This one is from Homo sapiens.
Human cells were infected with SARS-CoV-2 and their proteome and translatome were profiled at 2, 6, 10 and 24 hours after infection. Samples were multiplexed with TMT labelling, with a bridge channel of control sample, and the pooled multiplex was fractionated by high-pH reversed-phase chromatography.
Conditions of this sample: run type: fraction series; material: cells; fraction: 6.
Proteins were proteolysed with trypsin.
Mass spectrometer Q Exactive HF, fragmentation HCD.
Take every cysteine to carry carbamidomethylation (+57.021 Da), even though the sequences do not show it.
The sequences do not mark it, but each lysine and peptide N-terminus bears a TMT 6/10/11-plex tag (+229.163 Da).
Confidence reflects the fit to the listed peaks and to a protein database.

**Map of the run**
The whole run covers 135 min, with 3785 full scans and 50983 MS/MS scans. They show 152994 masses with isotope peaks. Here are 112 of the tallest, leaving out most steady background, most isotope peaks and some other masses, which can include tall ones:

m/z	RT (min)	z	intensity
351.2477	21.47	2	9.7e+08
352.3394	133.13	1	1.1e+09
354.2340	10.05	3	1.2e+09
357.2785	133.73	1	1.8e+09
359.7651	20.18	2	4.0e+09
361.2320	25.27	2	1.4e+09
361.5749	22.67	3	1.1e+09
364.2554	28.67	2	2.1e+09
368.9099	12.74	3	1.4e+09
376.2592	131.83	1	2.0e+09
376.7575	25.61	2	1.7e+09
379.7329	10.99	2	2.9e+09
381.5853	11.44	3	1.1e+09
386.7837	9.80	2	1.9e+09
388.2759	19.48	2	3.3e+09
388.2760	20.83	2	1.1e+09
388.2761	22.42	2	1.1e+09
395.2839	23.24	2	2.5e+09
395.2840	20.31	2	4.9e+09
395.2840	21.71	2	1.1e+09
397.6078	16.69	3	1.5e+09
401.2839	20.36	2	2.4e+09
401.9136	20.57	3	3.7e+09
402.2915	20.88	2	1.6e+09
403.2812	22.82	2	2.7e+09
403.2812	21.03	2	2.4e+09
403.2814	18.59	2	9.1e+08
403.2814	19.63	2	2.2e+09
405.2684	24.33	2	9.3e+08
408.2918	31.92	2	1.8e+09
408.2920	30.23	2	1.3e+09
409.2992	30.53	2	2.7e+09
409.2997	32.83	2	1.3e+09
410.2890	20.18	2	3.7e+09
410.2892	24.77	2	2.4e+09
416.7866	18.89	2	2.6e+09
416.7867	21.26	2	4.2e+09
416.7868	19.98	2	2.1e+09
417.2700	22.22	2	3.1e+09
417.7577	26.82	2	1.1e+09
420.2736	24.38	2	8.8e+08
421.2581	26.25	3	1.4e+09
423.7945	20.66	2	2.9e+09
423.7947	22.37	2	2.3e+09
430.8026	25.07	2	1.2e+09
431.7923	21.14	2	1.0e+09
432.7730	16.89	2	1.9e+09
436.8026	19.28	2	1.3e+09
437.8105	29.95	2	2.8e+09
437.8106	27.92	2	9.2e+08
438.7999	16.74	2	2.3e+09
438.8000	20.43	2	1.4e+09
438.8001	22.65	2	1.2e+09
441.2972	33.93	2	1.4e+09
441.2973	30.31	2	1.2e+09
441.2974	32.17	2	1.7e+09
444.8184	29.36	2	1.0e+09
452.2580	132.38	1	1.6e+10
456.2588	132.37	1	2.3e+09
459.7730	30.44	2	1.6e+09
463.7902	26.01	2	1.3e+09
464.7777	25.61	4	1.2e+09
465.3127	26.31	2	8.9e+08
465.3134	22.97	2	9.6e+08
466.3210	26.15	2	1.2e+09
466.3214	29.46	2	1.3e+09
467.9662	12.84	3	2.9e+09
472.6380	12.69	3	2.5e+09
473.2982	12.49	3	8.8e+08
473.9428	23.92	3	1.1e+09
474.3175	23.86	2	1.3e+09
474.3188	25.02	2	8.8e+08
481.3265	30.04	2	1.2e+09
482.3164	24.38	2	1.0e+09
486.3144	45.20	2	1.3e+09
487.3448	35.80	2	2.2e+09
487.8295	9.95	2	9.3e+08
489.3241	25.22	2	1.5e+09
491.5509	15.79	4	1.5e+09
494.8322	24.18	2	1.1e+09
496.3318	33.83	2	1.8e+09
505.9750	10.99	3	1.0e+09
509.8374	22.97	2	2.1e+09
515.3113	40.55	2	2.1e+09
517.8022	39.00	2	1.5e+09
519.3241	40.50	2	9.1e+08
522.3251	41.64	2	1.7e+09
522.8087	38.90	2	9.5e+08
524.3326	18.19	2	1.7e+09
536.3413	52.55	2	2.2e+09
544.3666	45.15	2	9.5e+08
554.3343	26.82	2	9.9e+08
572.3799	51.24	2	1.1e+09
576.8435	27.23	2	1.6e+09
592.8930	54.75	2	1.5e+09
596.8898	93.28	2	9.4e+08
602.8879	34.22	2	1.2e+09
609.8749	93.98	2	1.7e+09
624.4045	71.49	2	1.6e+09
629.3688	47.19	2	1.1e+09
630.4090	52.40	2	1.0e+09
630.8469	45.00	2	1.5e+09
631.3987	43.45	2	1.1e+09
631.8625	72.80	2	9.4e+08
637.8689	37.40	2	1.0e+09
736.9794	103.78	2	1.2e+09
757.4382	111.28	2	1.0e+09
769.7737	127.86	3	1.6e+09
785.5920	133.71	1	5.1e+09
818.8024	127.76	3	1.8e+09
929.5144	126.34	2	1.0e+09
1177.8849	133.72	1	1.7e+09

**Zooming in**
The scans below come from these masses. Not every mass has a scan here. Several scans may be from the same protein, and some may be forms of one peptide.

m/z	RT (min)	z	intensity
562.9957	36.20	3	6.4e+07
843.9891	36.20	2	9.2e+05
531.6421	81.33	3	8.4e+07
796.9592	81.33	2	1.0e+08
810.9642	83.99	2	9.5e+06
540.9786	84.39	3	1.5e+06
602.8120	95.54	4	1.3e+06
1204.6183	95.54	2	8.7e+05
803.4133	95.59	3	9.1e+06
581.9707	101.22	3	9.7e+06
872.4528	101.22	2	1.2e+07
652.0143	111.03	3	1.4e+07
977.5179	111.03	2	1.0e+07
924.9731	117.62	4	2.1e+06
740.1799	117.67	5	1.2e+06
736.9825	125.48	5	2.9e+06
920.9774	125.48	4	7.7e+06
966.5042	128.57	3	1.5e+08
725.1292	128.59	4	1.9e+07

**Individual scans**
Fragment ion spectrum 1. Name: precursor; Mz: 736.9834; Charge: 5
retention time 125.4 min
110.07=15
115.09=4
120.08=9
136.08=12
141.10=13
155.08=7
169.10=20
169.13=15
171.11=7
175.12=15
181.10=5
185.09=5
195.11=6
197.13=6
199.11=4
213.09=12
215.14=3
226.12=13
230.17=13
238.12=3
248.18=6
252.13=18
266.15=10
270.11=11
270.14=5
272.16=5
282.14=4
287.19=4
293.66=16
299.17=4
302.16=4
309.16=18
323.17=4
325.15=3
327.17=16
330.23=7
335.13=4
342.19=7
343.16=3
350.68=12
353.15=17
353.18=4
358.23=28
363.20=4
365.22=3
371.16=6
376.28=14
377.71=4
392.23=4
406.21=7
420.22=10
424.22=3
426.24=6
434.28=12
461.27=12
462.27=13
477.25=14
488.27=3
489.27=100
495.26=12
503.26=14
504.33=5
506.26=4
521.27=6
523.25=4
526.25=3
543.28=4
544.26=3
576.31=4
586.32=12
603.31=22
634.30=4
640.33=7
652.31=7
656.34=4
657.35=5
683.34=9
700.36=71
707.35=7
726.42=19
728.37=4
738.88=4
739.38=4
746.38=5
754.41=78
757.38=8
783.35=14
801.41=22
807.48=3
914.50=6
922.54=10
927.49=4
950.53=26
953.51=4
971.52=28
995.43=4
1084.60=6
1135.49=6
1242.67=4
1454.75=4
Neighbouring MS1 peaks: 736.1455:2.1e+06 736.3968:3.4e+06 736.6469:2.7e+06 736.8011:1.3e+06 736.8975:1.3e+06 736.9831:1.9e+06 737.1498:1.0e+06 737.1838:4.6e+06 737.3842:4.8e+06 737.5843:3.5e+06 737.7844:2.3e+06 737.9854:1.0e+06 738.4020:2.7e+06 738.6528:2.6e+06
Identified fragments:
  141.10 internal-PA-CO
  155.08 internal-PG
  169.10 internal-PA
  169.13 internal-PV-CO
  171.11 internal-LG
  175.12 y1
  181.10 internal-TP-H2O
  185.09 internal-PD-CO
  195.11 internal-PP
  197.13 internal-PV
  199.11 internal-TP
  213.09 internal-PD
  215.14 internal-TL
  226.12 internal-PAG
  230.17 intact tag
  252.13 internal-PPG
  266.15 internal-PPA
  270.11 internal-PDG
  270.14 internal-TPA
  272.16 internal-GTL
  287.19 b1
  302.16 y5++
  323.17 internal-APPG
  327.17 internal-PAGT
  330.23 a2
  350.68 y6++
  358.23 b2
  363.20 internal-PPAP
  365.22 internal-PAPV
  371.16 internal-PDGT
  420.22 internal-PAPPG
  424.22 internal-PAGTP
  461.27 a3
  462.27 internal-PPAPV
  489.27 b3
  495.26 internal-PAGTPA
  506.26 y4
  521.27 internal-PPGPAT
  526.25 internal-PPTTE
  586.32 b4
  603.31 y5
  683.34 y6-NH3
  700.36 y6
  726.42 a6
  754.41 b6
  801.41 y7
  914.50 y8
  922.54 a8
  950.53 b8
  953.51 y9-H2O
  971.52 y9
  1084.60 y10
  1242.67 y12
  1454.75 y14
Putative peptide: GAMPPAPVPAGTPAPPGPATMMPDGTLGLTPPTTER
Reliability: 90%
Lower-ranked matches: none in contention

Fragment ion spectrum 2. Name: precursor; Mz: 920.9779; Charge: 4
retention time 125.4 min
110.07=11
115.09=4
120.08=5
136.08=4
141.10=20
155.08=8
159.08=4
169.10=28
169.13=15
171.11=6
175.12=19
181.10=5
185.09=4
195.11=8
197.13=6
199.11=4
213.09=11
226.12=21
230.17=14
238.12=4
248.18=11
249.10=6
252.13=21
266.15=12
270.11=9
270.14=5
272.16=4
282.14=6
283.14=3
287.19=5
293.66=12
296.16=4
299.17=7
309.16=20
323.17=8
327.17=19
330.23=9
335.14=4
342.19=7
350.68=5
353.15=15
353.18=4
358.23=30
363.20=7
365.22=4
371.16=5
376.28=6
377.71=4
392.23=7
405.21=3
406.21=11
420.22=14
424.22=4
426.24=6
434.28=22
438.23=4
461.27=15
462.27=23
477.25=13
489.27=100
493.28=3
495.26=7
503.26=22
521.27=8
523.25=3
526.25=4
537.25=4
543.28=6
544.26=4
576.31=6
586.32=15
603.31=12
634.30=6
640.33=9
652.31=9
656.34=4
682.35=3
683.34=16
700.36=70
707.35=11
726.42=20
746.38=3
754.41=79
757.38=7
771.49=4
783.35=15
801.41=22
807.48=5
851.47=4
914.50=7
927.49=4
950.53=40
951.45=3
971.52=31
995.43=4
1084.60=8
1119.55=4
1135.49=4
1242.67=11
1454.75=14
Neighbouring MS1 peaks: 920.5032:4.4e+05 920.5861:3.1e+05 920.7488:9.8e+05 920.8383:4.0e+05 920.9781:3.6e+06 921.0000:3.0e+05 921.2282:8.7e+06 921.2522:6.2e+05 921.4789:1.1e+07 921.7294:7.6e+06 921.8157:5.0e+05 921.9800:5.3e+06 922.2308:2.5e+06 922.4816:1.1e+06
Same neutral mass as scan 1, at another charge and at about the same time. The peaks in common include scan 1's y6, y6++, y7, y8, y9, y10, y12 and y14.
Identified fragments:
  141.10 internal-PA-CO
  155.08 internal-PG
  159.08 internal-GT
  169.10 internal-PA
  169.13 internal-PV-CO
  171.11 internal-LG
  175.12 y1
  181.10 internal-TP-H2O
  185.09 internal-PD-CO
  195.11 internal-PP
  197.13 internal-PV
  199.11 internal-TP
  213.09 internal-PD
  226.12 internal-PAG
  230.17 intact tag
  252.13 internal-PPG
  266.15 internal-PPA
  270.11 internal-PDG
  270.14 internal-TPA
  272.16 internal-GTL
  287.19 b1
  296.16 internal-TPP
  323.17 internal-APPG
  327.17 internal-PAGT
  330.23 a2
  350.68 y6++
  358.23 b2
  363.20 internal-PPAP
  365.22 internal-PAPV
  371.16 internal-PDGT
  405.21 y3
  420.22 internal-PAPPG
  424.22 internal-PAGTP
  461.27 a3
  462.27 internal-PPAPV
  489.27 b3
  495.26 internal-PAGTPA
  521.27 internal-PPGPAT
  526.25 internal-PPTTE
  586.32 b4
  603.31 y5
  682.35 y6-H2O
  683.34 y6-NH3
  700.36 y6
  726.42 a6
  754.41 b6
  801.41 y7
  851.47 b7
  914.50 y8
  950.53 b8
  971.52 y9
  1084.60 y10
  1242.67 y12
  1454.75 y14
Putative peptide: GAMPPAPVPAGTPAPPGPATMMPDGTLGLTPPTTER
Reliability: 90%
Lower-ranked matches: none in contention

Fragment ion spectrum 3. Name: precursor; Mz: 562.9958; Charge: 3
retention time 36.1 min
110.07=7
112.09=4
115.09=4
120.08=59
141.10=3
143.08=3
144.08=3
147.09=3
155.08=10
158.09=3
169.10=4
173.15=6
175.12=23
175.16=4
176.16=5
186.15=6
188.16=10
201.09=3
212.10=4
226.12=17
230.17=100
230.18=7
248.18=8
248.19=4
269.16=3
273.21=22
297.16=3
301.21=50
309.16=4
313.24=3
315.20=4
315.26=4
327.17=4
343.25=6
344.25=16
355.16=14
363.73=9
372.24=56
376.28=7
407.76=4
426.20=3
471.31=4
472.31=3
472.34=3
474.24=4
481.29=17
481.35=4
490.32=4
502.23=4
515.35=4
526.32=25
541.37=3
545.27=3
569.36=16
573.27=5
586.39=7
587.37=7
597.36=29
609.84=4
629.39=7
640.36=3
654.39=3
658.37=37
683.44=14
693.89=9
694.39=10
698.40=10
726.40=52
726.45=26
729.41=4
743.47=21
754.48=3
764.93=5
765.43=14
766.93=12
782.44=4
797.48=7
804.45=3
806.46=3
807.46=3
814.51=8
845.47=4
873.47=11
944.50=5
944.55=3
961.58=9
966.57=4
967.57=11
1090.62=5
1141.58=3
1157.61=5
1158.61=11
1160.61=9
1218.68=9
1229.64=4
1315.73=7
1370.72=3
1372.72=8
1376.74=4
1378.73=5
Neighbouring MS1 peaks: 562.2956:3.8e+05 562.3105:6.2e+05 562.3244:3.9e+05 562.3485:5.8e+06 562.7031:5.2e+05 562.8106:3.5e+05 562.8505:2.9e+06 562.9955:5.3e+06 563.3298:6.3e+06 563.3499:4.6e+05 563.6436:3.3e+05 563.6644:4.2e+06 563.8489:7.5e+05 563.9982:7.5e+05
Identified fragments:
  112.09 immonium R-NH3
  120.08 immonium F
  141.10 internal-AP-CO
  155.08 internal-PG
  158.09 y1-NH3
  169.10 internal-AP
  175.12 y1
  201.09 internal-AE
  212.10 internal-PN
  226.12 internal-APG
  230.17 intact tag
  273.21 a1
  297.16 internal-APGA
  301.21 b1
  315.20 y3-NH3++
  344.25 a2
  355.16 internal-PGAE
  363.73 y4-NH3++
  372.24 b2
  407.76 y5++
  472.31 internal-NK
  481.29 y6++
  502.23 internal-PGAEF
  515.35 y2-NH3
  526.32 b4
  569.36 a5
  573.27 internal-PGAEFA
  597.36 b5
  609.84 y9++
  629.39 y3-NH3
  658.37 y10++
  693.89 y11++
  694.39 y11++ M+1
  698.40 a6
  726.40 b6
  726.45 y4-NH3
  743.47 y4
  797.48 y5-NH3
  814.51 y5
  845.47 a7
  873.47 b7
  944.50 b8
  944.55 y6-NH3
  961.58 y6
  1090.62 y7
  1218.68 y9
  1315.73 y10
Putative peptide: AAPGAEFAPNKR
Reliability: 99%
Lower-ranked matches: none in contention

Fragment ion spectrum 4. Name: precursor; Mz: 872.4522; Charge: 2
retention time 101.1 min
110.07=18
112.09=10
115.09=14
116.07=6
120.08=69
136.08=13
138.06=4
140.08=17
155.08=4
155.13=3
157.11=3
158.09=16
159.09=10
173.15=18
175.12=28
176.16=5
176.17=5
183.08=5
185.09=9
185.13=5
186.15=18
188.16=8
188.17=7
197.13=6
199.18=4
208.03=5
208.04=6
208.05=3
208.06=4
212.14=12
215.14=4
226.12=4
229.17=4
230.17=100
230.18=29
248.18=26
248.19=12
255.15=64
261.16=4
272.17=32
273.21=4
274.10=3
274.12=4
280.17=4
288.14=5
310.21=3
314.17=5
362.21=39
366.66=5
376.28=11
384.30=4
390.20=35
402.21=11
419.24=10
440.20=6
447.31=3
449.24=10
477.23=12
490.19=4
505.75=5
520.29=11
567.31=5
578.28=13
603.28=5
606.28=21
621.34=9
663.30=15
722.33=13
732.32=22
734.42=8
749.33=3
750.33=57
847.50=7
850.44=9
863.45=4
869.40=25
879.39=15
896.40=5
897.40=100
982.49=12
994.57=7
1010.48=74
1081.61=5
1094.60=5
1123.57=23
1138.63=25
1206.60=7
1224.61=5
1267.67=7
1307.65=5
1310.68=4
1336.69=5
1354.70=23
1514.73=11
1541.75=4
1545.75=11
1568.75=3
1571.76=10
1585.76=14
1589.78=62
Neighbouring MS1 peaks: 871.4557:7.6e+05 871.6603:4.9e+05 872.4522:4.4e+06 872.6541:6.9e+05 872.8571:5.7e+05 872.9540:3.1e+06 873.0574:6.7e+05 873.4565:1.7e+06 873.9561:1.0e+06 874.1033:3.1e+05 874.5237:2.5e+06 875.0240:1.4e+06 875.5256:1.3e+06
Identified fragments:
  112.09 immonium R-NH3
  120.08 immonium F
  157.11 y1-H2O
  158.09 y1-NH3
  175.12 y1
  197.13 internal-LT-H2O
  215.14 internal-LT
  230.17 intact tag
  255.15 y2-NH3
  261.16 internal-FL
  272.17 y2
  274.10 internal-SEG
  362.21 a1
  390.20 b1
  402.21 y3-NH3
  419.24 y3
  449.24 a2
  477.23 b2
  520.29 y4
  578.28 a3
  606.28 b3
  621.34 y5
  663.30 b4
  722.33 a5
  732.32 b5-H2O
  734.42 y6
  750.33 b5
  847.50 y7
  863.45 prec-H2O++
  869.40 a6
  879.39 b6-H2O
  897.40 b6
  982.49 a7
  994.57 y8
  1010.48 b7
  1081.61 y9
  1123.57 b8
  1138.63 y10
  1206.60 b9-H2O
  1224.61 b9
  1267.67 y11
  1307.65 b10-H2O
  1336.69 y12-H2O
  1354.70 y12
Putative peptide: CSEGSFLLTTFPR
Reliability: 99%
Lower-ranked matches: none in contention

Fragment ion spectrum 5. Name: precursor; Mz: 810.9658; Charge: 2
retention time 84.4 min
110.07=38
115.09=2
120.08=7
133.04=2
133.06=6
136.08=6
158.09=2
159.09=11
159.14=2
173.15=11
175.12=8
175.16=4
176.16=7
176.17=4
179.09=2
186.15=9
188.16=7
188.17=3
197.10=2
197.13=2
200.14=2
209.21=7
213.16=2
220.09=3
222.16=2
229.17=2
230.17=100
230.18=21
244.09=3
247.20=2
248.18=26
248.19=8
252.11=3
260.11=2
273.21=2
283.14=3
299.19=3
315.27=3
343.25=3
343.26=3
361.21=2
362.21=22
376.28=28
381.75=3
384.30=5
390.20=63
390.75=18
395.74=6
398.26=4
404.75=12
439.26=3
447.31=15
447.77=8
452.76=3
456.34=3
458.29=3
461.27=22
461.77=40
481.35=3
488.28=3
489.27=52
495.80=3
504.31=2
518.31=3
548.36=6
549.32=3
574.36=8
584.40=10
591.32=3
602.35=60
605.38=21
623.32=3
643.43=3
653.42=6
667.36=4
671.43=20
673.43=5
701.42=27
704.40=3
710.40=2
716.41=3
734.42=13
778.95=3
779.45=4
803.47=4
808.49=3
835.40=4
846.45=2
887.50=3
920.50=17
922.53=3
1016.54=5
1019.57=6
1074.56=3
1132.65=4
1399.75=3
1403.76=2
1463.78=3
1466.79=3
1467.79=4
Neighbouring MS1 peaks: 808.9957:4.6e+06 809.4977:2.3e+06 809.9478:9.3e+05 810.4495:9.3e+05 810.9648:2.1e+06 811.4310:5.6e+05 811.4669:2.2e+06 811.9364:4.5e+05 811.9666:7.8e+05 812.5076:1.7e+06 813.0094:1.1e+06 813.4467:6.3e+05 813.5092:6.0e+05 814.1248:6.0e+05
Identified fragments:
  133.04 immonium C(cam)
  159.09 immonium W
  213.16 internal-VL
  230.17 intact tag
  362.21 a1
  376.28 y1
  390.20 b1
  447.31 y2
  461.27 a2
  489.27 b2
  548.36 y3
  574.36 a3
  602.35 b3
  605.38 y4
  673.43 a4
  701.42 b4
  716.41 y5-H2O
  734.42 y5
  887.50 b5
  920.50 y6
  1016.54 b6
  1019.57 y7
  1132.65 y8
Putative peptide: CVLVWEGTAK
Reliability: 99%
Lower-ranked matches: none in contention

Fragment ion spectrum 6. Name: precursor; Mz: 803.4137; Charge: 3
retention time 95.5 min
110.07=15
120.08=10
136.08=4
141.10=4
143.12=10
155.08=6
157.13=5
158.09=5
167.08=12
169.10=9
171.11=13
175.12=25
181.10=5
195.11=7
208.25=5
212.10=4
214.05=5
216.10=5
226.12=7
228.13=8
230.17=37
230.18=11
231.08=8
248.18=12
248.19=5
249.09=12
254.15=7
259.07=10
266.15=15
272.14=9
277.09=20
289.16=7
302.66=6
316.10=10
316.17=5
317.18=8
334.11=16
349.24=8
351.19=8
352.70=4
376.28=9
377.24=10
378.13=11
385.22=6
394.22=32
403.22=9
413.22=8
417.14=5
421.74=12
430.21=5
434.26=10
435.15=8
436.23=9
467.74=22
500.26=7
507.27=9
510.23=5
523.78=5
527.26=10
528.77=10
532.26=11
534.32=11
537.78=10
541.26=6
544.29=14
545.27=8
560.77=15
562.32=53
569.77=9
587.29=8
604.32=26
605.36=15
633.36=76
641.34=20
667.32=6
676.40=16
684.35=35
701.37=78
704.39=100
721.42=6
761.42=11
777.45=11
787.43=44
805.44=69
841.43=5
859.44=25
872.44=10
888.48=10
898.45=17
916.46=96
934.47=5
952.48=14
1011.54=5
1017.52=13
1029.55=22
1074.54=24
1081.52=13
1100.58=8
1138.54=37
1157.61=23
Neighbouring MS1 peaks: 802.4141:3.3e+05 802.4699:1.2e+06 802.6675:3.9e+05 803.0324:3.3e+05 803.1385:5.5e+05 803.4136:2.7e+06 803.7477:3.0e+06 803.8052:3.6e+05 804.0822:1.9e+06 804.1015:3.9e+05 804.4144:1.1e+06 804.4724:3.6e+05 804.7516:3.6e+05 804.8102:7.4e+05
Identified fragments:
  120.08 immonium F
  141.10 internal-PA-CO
  143.12 internal-GI-CO
  158.09 y1-NH3
  169.10 internal-PA
  171.11 internal-GI
  175.12 y1
  195.11 internal-PP
  216.10 internal-GGT
  228.13 internal-GIG
  230.17 intact tag
  231.08 internal-TM(ox)-H2O
  249.09 internal-TM(ox)
  259.07 internal-M(ox)E-H2O
  266.15 internal-PPA
  272.14 y2-NH3
  277.09 internal-M(ox)E
  289.16 y2
  302.66 y5++
  316.10 internal-M(ox)EG-H2O
  316.17 internal-PAF
  334.11 internal-M(ox)EG
  349.24 a1
  351.19 y6++
  377.24 b1
  378.13 internal-TM(ox)E
  413.22 internal-PPAF
  430.21 internal-PAFN
  434.26 b2
  435.15 internal-TM(ox)EG
  436.23 y3
  507.27 y4
  527.26 internal-PPAFN
  534.32 a3
  562.32 b3
  587.29 y5-NH3
  604.32 y5
  605.36 a4
  633.36 b4
  676.40 a5
  684.35 y6-NH3
  701.37 y6
  704.39 b5
  777.45 a6
  787.43 b6-H2O
  805.44 b6
  841.43 y8-H2O
  859.44 y8
  888.48 b7-CH4SO
  898.45 y9-H2O
  916.46 y9
  934.47 b7-H2O
  952.48 b7
  1011.54 y10-H2O
  1017.52 b8-CH4SO
  1029.55 y10
  1074.54 b9-CH4SO
  1081.52 b8
  1100.58 y11
  1138.54 b9
  1157.61 y12
Putative peptide: FGQAATM(ox)EGIGAIGGTPPAFNR
Reliability: 99%
Lower-ranked matches: none in contention

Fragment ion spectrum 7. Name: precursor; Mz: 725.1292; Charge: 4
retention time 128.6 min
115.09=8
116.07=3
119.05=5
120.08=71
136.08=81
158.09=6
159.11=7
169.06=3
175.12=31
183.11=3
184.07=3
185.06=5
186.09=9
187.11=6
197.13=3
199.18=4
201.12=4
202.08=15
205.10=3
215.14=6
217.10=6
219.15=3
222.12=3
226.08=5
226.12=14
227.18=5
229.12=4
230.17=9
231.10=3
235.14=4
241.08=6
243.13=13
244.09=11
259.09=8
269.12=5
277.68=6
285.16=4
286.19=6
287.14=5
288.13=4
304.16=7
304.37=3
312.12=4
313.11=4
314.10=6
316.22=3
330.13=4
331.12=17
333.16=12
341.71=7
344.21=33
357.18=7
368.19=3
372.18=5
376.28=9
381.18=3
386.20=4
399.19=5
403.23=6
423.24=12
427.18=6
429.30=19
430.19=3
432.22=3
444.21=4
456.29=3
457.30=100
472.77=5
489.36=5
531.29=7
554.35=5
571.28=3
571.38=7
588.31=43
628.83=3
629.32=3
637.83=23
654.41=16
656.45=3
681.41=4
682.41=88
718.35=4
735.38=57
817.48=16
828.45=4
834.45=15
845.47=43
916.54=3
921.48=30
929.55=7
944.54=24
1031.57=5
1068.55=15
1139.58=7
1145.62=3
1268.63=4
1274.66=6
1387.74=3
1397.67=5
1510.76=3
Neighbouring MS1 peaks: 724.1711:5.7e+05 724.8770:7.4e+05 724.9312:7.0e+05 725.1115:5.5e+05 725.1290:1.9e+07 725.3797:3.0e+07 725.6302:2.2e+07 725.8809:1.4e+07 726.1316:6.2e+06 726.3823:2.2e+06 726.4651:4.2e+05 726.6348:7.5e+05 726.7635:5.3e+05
Identified fragments:
  120.08 immonium F
  136.08 immonium Y
  158.09 y1-NH3
  159.11 internal-VS-CO
  175.12 y1
  184.07 internal-SN-H2O
  186.09 internal-GQ
  187.11 internal-VS
  199.18 internal-LL-CO
  201.12 internal-VE-CO
  202.08 internal-SN
  205.10 internal-FG
  215.14 internal-EL-CO
  226.08 internal-NE-H2O
  226.12 internal-PQ
  227.18 internal-LL
  229.12 internal-VE
  230.17 intact tag
  231.10 internal-EE-CO
  241.08 internal-EE-H2O
  243.13 internal-EL
  244.09 internal-NE
  259.09 internal-EE
  285.16 internal-GQV
  287.14 y2-NH3
  304.16 y2
  312.12 internal-EEA-H2O
  313.11 internal-SNE-H2O
  316.22 a1
  330.13 internal-EEA
  331.12 internal-SNE
  333.16 internal-FGQ
  344.21 b1
  357.18 internal-NEL
  368.19 y6++
  372.18 internal-LEE
  386.20 y3-NH3
  403.23 y3
  429.30 a2
  430.19 internal-VSNE
  432.22 internal-VFGQ
  444.21 internal-SNEL
  457.30 b2
  531.29 y4
  554.35 b3
  571.28 y5-NH3
  588.31 y5
  654.41 a4
  682.41 b4
  718.35 y6-NH3
  735.38 y6
  817.48 a5
  828.45 b5-NH3
  834.45 y7
  845.47 b5
  916.54 a6
  921.48 y8
  944.54 b6
  1031.57 b7
  1068.55 y9
  1139.58 y10
  1145.62 b8
  1268.63 y11
  1274.66 b9
  1387.74 b10
  1397.67 y12
  1510.76 y13
Putative peptide: NLPQYVSNELLEEAFSVFGQVER
Reliability: 99%
Lower-ranked matches: none in contention

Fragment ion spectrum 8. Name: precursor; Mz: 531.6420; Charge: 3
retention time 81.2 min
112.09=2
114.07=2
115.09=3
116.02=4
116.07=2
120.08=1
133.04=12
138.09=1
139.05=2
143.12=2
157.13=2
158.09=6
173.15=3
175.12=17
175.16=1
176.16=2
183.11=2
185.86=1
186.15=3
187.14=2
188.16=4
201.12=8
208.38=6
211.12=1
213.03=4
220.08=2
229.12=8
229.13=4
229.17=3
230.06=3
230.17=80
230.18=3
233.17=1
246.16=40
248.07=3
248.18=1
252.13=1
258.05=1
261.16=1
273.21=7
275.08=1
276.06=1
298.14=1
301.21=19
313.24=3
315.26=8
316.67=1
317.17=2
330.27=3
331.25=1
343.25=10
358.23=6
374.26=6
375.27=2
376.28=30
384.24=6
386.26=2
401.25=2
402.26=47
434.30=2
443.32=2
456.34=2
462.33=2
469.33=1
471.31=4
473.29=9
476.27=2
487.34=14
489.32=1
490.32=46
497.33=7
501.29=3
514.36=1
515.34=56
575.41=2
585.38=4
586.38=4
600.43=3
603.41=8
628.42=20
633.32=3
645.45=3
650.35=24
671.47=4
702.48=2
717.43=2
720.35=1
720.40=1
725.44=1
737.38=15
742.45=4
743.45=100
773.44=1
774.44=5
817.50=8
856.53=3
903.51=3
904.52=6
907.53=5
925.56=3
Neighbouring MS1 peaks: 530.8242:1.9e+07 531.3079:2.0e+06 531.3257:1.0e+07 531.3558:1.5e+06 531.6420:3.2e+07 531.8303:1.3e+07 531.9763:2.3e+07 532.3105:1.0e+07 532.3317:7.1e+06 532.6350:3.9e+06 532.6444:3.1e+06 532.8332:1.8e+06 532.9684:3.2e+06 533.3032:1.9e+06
Identified fragments:
  133.04 immonium C(cam)
  183.11 internal-LS-H2O
  201.12 internal-LS
  220.08 internal-SC-CO
  229.12 internal-LD
  230.06 internal-SC-H2O
  230.17 intact tag
  248.07 internal-SC
  273.21 a1
  275.08 internal-CN
  301.21 b1
  317.17 y3-NH3++
  374.26 a2
  376.28 y1
  384.24 b2-H2O
  402.26 b2
  473.29 y2-NH3
  487.34 a3
  490.32 y2
  497.33 b3-H2O
  515.34 b3
  600.43 a4
  628.42 b4
  633.32 y3-NH3
  650.35 y3
  720.35 y4-NH3
  725.44 b5-H2O
  737.38 y4
  743.45 b5
  856.53 b6
  925.56 b7-H2O
Putative peptide: ATILDLSCNK
Reliability: 99%
Lower-ranked matches: none in contention

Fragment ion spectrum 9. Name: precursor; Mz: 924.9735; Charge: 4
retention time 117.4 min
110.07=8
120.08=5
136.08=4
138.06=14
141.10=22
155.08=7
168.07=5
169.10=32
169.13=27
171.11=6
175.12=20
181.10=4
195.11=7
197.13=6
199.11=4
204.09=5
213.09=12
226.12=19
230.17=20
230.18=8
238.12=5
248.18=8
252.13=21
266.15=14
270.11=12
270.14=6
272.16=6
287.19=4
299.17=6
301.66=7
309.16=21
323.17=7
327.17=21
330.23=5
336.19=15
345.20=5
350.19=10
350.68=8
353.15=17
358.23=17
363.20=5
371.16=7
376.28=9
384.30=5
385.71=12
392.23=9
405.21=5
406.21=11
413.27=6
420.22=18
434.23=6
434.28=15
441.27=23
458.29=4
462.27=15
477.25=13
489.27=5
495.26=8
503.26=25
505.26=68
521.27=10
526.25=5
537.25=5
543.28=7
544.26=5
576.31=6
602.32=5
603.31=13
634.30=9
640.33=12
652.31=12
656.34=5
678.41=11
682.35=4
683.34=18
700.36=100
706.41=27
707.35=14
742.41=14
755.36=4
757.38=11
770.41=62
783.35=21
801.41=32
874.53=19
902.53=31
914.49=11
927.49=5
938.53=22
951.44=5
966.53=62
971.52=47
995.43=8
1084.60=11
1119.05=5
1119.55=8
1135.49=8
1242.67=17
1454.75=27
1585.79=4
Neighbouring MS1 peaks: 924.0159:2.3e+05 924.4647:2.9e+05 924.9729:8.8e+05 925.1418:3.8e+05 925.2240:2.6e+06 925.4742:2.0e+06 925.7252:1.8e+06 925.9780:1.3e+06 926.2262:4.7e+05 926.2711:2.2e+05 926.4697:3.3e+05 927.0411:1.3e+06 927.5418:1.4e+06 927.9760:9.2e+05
Compared with scan 2, this peptide measures about 15.98 Da heavier. The peaks in common include scan 2's y6, y6++, y7, y8, y9, y10, y12 and y14. Moved by the same mass: scan 2's b3 to 505.26, b4 to 602.32, b6 to 770.41, b8 to 966.53.
Identified fragments:
  175.12 y1
  226.12 internal-PAG
  230.17 intact tag
  252.13 internal-PPG
  266.15 internal-PPA
  270.11 internal-PDG
  270.14 internal-TPA
  272.16 internal-GTL
  287.19 b1
  323.17 internal-APPG
  327.17 internal-PAGT
  330.23 a2
  350.68 y6++
  358.23 b2
  363.20 internal-PPAP
  371.16 internal-PDGT
  405.21 y3
  420.22 internal-PAPPG
  441.27 b3-CH4SO
  462.27 internal-PPAPV
  495.26 internal-PAGTPA
  505.26 b3
  521.27 internal-PPGPAT
  526.25 internal-PPTTE
  602.32 b4
  603.31 y5
  682.35 y6-H2O
  683.34 y6-NH3
  700.36 y6
  706.41 b6-CH4SO
  742.41 a6
  770.41 b6
  801.41 y7
  902.53 b8-CH4SO
  914.49 y8
  938.53 a8
  966.53 b8
  971.52 y9
  1084.60 y10
  1119.05 y22++
  1119.55 y22++ M+1
  1242.67 y12
  1454.75 y14
  1585.79 y15
Putative peptide: GAM(ox)PPAPVPAGTPAPPGPATMMPDGTLGLTPPTTER
Reliability: 99%
Lower-ranked matches: none in contention

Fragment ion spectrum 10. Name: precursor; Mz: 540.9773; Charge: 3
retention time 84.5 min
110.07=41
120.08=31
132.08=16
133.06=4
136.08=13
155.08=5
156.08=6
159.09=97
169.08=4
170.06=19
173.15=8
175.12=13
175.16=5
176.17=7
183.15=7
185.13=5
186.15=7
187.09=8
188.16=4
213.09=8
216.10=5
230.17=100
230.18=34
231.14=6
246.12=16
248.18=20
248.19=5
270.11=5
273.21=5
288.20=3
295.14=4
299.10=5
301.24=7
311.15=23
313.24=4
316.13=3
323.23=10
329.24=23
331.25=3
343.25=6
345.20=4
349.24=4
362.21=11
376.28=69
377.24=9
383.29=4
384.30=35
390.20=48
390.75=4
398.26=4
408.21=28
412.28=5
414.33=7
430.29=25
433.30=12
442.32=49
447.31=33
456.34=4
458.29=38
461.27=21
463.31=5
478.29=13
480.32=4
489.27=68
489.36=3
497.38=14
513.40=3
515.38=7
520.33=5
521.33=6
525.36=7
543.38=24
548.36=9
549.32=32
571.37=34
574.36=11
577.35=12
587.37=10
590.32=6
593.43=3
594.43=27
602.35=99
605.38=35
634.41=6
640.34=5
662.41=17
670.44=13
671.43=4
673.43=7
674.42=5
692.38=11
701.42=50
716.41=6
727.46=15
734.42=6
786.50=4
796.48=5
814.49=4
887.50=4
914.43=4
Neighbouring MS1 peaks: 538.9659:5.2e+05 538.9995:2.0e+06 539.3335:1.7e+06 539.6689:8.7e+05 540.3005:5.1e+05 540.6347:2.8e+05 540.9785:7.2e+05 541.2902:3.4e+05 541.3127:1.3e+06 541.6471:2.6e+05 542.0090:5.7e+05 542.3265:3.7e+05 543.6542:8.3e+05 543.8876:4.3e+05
The same neutral mass as scan 5, in a different charge state and at about the same time. Shared peaks include that scan's b3, b4, b5, y1, y2, y3, y4 and y5.
Identified fragments:
  159.09 immonium W
  230.17 intact tag
  362.21 a1
  376.28 y1
  390.20 b1
  447.31 y2
  461.27 a2
  489.27 b2
  548.36 y3
  574.36 a3
  587.37 y4-H2O
  602.35 b3
  605.38 y4
  673.43 a4
  701.42 b4
  716.41 y5-H2O
  734.42 y5
  887.50 b5
Putative peptide: CVLVWEGTAK
Reliability: 99%
Lower-ranked matches: none in contention

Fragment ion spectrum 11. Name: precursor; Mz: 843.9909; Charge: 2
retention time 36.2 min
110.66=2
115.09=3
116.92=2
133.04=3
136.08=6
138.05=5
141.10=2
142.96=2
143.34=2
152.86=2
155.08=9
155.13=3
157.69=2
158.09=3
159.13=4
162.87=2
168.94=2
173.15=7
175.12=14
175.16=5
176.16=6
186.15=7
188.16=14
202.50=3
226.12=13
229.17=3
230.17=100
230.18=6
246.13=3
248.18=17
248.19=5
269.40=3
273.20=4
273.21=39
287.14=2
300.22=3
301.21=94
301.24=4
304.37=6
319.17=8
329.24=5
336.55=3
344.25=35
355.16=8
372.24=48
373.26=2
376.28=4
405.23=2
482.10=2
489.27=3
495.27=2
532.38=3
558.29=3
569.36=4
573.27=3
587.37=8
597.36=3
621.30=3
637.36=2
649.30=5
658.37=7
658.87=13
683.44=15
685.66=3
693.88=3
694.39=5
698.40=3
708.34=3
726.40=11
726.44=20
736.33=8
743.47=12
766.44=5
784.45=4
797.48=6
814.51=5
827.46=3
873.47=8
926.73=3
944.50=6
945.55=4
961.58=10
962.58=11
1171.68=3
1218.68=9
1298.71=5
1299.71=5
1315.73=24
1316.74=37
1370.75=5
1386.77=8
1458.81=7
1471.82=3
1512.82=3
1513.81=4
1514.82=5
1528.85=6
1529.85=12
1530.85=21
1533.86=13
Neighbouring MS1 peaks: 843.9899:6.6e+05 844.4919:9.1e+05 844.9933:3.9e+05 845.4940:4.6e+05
Same neutral mass as scan 3, in a different charge state and at about the same time. Recurring here: scan 3's y1, y4, y5, y6, y9, y10, y10++ and y11++.
Identified fragments:
  155.08 internal-PG
  158.09 y1-NH3
  175.12 y1
  226.12 internal-APG
  230.17 intact tag
  273.21 a1
  301.21 b1
  344.25 a2
  355.16 internal-PGAE
  372.24 b2
  532.38 y2
  569.36 a5
  573.27 internal-PGAEFA
  597.36 b5
  658.37 y10++
  693.88 y11++
  694.39 y11++ M+1
  698.40 a6
  726.40 b6
  726.44 y4-NH3
  743.47 y4
  797.48 y5-NH3
  814.51 y5
  873.47 b7
  944.50 b8
  961.58 y6
  962.58 y6 M+1
  1218.68 y9
  1298.71 y10-NH3
  1299.71 y10-NH3 M+1
  1315.73 y10
  1316.74 y10 M+1
  1386.77 y11
Putative peptide: AAPGAEFAPNKR
Reliability: 99%
Lower-ranked matches: none in contention

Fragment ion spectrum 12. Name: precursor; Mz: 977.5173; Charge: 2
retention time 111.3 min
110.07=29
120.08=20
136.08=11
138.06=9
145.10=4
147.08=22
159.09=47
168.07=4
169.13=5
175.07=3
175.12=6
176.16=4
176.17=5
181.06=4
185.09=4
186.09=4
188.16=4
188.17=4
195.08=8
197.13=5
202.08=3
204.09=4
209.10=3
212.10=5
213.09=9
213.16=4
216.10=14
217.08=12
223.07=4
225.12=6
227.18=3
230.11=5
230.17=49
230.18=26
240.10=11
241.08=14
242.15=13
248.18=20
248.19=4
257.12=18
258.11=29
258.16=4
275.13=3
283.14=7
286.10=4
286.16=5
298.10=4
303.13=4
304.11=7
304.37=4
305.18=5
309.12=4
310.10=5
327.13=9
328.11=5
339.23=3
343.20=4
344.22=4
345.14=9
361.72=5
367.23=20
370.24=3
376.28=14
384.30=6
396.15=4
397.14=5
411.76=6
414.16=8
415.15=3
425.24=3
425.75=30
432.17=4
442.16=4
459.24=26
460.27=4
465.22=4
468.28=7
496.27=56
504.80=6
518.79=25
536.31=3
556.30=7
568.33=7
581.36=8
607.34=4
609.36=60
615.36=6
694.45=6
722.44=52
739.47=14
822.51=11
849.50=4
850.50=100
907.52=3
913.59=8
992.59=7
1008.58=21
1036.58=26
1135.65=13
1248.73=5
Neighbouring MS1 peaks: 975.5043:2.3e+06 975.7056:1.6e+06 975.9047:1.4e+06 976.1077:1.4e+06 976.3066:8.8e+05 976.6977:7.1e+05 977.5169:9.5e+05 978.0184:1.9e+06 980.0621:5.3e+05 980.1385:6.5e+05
Identified fragments:
  110.07 immonium H
  147.08 y1
  159.09 immonium W
  212.10 internal-QT-H2O
  213.16 internal-VL
  216.10 internal-SQ
  217.08 internal-TD
  227.18 internal-IL
  230.11 internal-QT
  230.17 intact tag
  242.15 internal-LQ
  257.12 y2-H2O
  258.11 y2-NH3
  258.16 internal-WV-CO
  275.13 y2
  286.10 internal-TDS-H2O
  286.16 internal-WV
  304.11 internal-TDS
  339.23 a1
  343.20 internal-LQT
  345.14 y3-NH3
  367.23 b1
  432.17 internal-QTDS
  468.28 a2
  496.27 b2
  568.33 b7++
  581.36 a3
  609.36 b3
  694.45 a4
  722.44 b4
  822.51 a5
  850.50 b5
  1008.58 a6
  1036.58 b6
  1135.65 b7
  1248.73 b8
Putative peptide: HEILQWVLQTDSQQ
Reliability: 99%
Lower-ranked matches: none in contention

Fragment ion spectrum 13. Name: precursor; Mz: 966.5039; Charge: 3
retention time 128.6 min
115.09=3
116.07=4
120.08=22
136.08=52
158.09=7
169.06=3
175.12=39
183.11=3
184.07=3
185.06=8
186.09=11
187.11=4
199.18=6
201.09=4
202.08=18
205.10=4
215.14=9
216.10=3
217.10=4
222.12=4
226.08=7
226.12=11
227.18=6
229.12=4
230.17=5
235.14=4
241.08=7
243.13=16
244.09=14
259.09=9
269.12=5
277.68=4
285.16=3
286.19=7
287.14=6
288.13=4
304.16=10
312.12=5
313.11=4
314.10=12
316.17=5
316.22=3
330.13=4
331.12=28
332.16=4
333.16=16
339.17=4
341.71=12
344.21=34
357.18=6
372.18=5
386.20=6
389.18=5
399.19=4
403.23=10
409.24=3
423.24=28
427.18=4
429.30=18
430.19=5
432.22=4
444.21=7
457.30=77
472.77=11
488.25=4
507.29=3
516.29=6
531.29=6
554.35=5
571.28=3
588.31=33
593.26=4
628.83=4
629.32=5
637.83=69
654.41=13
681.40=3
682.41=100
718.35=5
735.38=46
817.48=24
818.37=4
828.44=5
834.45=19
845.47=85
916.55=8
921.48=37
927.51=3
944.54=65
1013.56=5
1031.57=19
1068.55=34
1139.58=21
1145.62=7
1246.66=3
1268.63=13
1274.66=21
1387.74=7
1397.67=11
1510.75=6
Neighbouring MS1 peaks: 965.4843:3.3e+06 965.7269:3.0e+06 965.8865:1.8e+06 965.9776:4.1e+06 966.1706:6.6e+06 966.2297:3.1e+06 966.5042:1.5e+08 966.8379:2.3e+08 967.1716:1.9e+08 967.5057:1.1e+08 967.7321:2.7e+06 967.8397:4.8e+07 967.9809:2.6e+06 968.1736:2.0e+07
Same neutral mass as scan 7, in a different charge state and at about the same time. Shared peaks include scan 7's y6, y7, y8, y9, y10, y11, y12 and y13.
Identified fragments:
  120.08 immonium F
  136.08 immonium Y
  158.09 y1-NH3
  175.12 y1
  184.07 internal-SN-H2O
  186.09 internal-GQ
  187.11 internal-VS
  199.18 internal-LL-CO
  201.09 internal-EA
  202.08 internal-SN
  205.10 internal-FG
  215.14 internal-EL-CO
  216.10 internal-NE-CO
  226.08 internal-NE-H2O
  226.12 internal-PQ
  227.18 internal-LL
  229.12 internal-VE
  230.17 intact tag
  241.08 internal-EE-H2O
  243.13 internal-EL
  244.09 internal-NE
  259.09 internal-EE
  285.16 internal-GQV
  287.14 y2-NH3
  304.16 y2
  312.12 internal-EEA-H2O
  313.11 internal-SNE-H2O
  316.22 a1
  330.13 internal-EEA
  331.12 internal-SNE
  333.16 internal-FGQ
  339.17 internal-NEL-H2O
  344.21 b1
  357.18 internal-NEL
  372.18 internal-LEE
  386.20 y3-NH3
  389.18 internal-PQY
  403.23 y3
  429.30 a2
  430.19 internal-VSNE
  432.22 internal-VFGQ
  444.21 internal-SNEL
  457.30 b2
  488.25 internal-PQYV
  531.29 y4
  554.35 b3
  571.28 y5-NH3
  588.31 y5
  654.41 a4
  682.41 b4
  718.35 y6-NH3
  735.38 y6
  817.48 a5
  828.44 b5-NH3
  834.45 y7
  845.47 b5
  916.55 a6
  921.48 y8
  927.51 b6-NH3
  944.54 b6
  1013.56 b7-H2O
  1031.57 b7
  1068.55 y9
  1139.58 y10
  1145.62 b8
  1246.66 a9
  1268.63 y11
  1274.66 b9
  1387.74 b10
  1397.67 y12
  1510.75 y13
Putative peptide: NLPQYVSNELLEEAFSVFGQVER
Reliability: 99%
Lower-ranked matches: none in contention

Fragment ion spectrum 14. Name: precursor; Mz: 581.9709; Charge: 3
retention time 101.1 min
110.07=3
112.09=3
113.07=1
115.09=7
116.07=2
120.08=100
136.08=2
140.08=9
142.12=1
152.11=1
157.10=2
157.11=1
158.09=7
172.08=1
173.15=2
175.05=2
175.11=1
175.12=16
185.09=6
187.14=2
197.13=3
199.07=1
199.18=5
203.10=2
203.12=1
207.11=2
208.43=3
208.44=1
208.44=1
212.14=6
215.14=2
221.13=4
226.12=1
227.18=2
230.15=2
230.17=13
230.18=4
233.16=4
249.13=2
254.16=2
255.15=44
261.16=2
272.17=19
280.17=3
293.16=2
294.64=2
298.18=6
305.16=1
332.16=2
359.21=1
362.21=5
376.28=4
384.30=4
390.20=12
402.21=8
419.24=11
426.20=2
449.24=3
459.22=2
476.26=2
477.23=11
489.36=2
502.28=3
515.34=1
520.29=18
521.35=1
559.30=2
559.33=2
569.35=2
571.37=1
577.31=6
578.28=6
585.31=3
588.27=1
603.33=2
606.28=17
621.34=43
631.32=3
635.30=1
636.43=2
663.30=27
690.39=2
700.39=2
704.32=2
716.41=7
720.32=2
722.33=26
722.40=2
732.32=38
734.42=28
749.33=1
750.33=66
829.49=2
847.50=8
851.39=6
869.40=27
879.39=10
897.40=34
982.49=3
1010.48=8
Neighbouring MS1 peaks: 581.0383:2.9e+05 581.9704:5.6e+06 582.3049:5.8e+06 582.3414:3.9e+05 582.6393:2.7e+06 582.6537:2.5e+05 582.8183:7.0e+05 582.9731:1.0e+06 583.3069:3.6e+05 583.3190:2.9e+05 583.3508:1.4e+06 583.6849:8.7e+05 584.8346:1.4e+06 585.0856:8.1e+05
The same neutral mass as scan 4, in a different charge state and at about the same time. Shared peaks include that scan's b7, y1, y2, y3, y4, y5, y6 and y7.
Identified fragments:
  112.09 immonium R-NH3
  120.08 immonium F
  157.11 y1-H2O
  158.09 y1-NH3
  175.11 internal-TT-CO
  175.12 y1
  185.09 internal-TT-H2O
  187.14 internal-LT-CO
  197.13 internal-LT-H2O
  199.18 internal-LL-CO
  203.10 internal-TT
  215.14 internal-LT
  227.18 internal-LL
  230.17 intact tag
  233.16 internal-FL-CO
  254.16 y2-H2O
  255.15 y2-NH3
  261.16 internal-FL
  272.17 y2
  362.21 a1
  390.20 b1
  402.21 y3-NH3
  419.24 y3
  449.24 a2
  459.22 b2-H2O
  477.23 b2
  502.28 y4-H2O
  520.29 y4
  578.28 a3
  588.27 b3-H2O
  603.33 y5-H2O
  606.28 b3
  621.34 y5
  635.30 a4
  663.30 b4
  716.41 y6-H2O
  722.33 a5
  732.32 b5-H2O
  734.42 y6
  750.33 b5
  829.49 y7-H2O
  847.50 y7
  869.40 a6
  879.39 b6-H2O
  897.40 b6
  982.49 a7
  1010.48 b7
Putative peptide: CSEGSFLLTTFPR
Reliability: 99%
Lower-ranked matches: none in contention

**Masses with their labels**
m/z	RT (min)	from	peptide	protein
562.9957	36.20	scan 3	AAPGAEFAPNKR	NONO
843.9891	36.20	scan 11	AAPGAEFAPNKR	NONO
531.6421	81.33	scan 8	ATILDLSCNK	LRRC59
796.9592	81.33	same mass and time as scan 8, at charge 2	ATILDLSCNK	LRRC59
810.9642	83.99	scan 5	CVLVWEGTAK	PRPF3
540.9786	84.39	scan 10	CVLVWEGTAK	PRPF3
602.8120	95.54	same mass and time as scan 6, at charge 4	FGQAATM(ox)EGIGAIGGTPPAFNR	NONO
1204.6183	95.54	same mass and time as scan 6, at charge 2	FGQAATM(ox)EGIGAIGGTPPAFNR	NONO
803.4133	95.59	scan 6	FGQAATM(ox)EGIGAIGGTPPAFNR	NONO
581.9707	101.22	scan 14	CSEGSFLLTTFPR	NONO
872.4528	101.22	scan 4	CSEGSFLLTTFPR	NONO
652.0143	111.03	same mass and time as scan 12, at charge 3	HEILQWVLQTDSQQ	LRRC59
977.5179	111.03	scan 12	HEILQWVLQTDSQQ	LRRC59
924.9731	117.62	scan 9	GAM(ox)PPAPVPAGTPAPPGPATMMPDGTLGLTPPTTER	NONO
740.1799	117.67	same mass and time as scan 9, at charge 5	GAM(ox)PPAPVPAGTPAPPGPATMMPDGTLGLTPPTTER	NONO
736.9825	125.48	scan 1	GAMPPAPVPAGTPAPPGPATMMPDGTLGLTPPTTER	NONO
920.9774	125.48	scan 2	GAMPPAPVPAGTPAPPGPATMMPDGTLGLTPPTTER	NONO
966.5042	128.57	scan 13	NLPQYVSNELLEEAFSVFGQVER	NONO
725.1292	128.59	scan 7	NLPQYVSNELLEEAFSVFGQVER	NONO

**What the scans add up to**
- Scans 1, 2, 3, 4, 6, 7, 9, 11, 13 and 14: 5 peptides of Non-POU domain-containing octamer-binding protein (NONO, Q15233). These scans cover residues 154-176, 208-220 and 399-468 of its 471 residues.
- Scans 8 and 12: 2 peptides of Leucine-rich repeat-containing protein 59 (LRRC59, Q96AG4). These scans cover residues 41-50 and 294-307 of its 307 residues.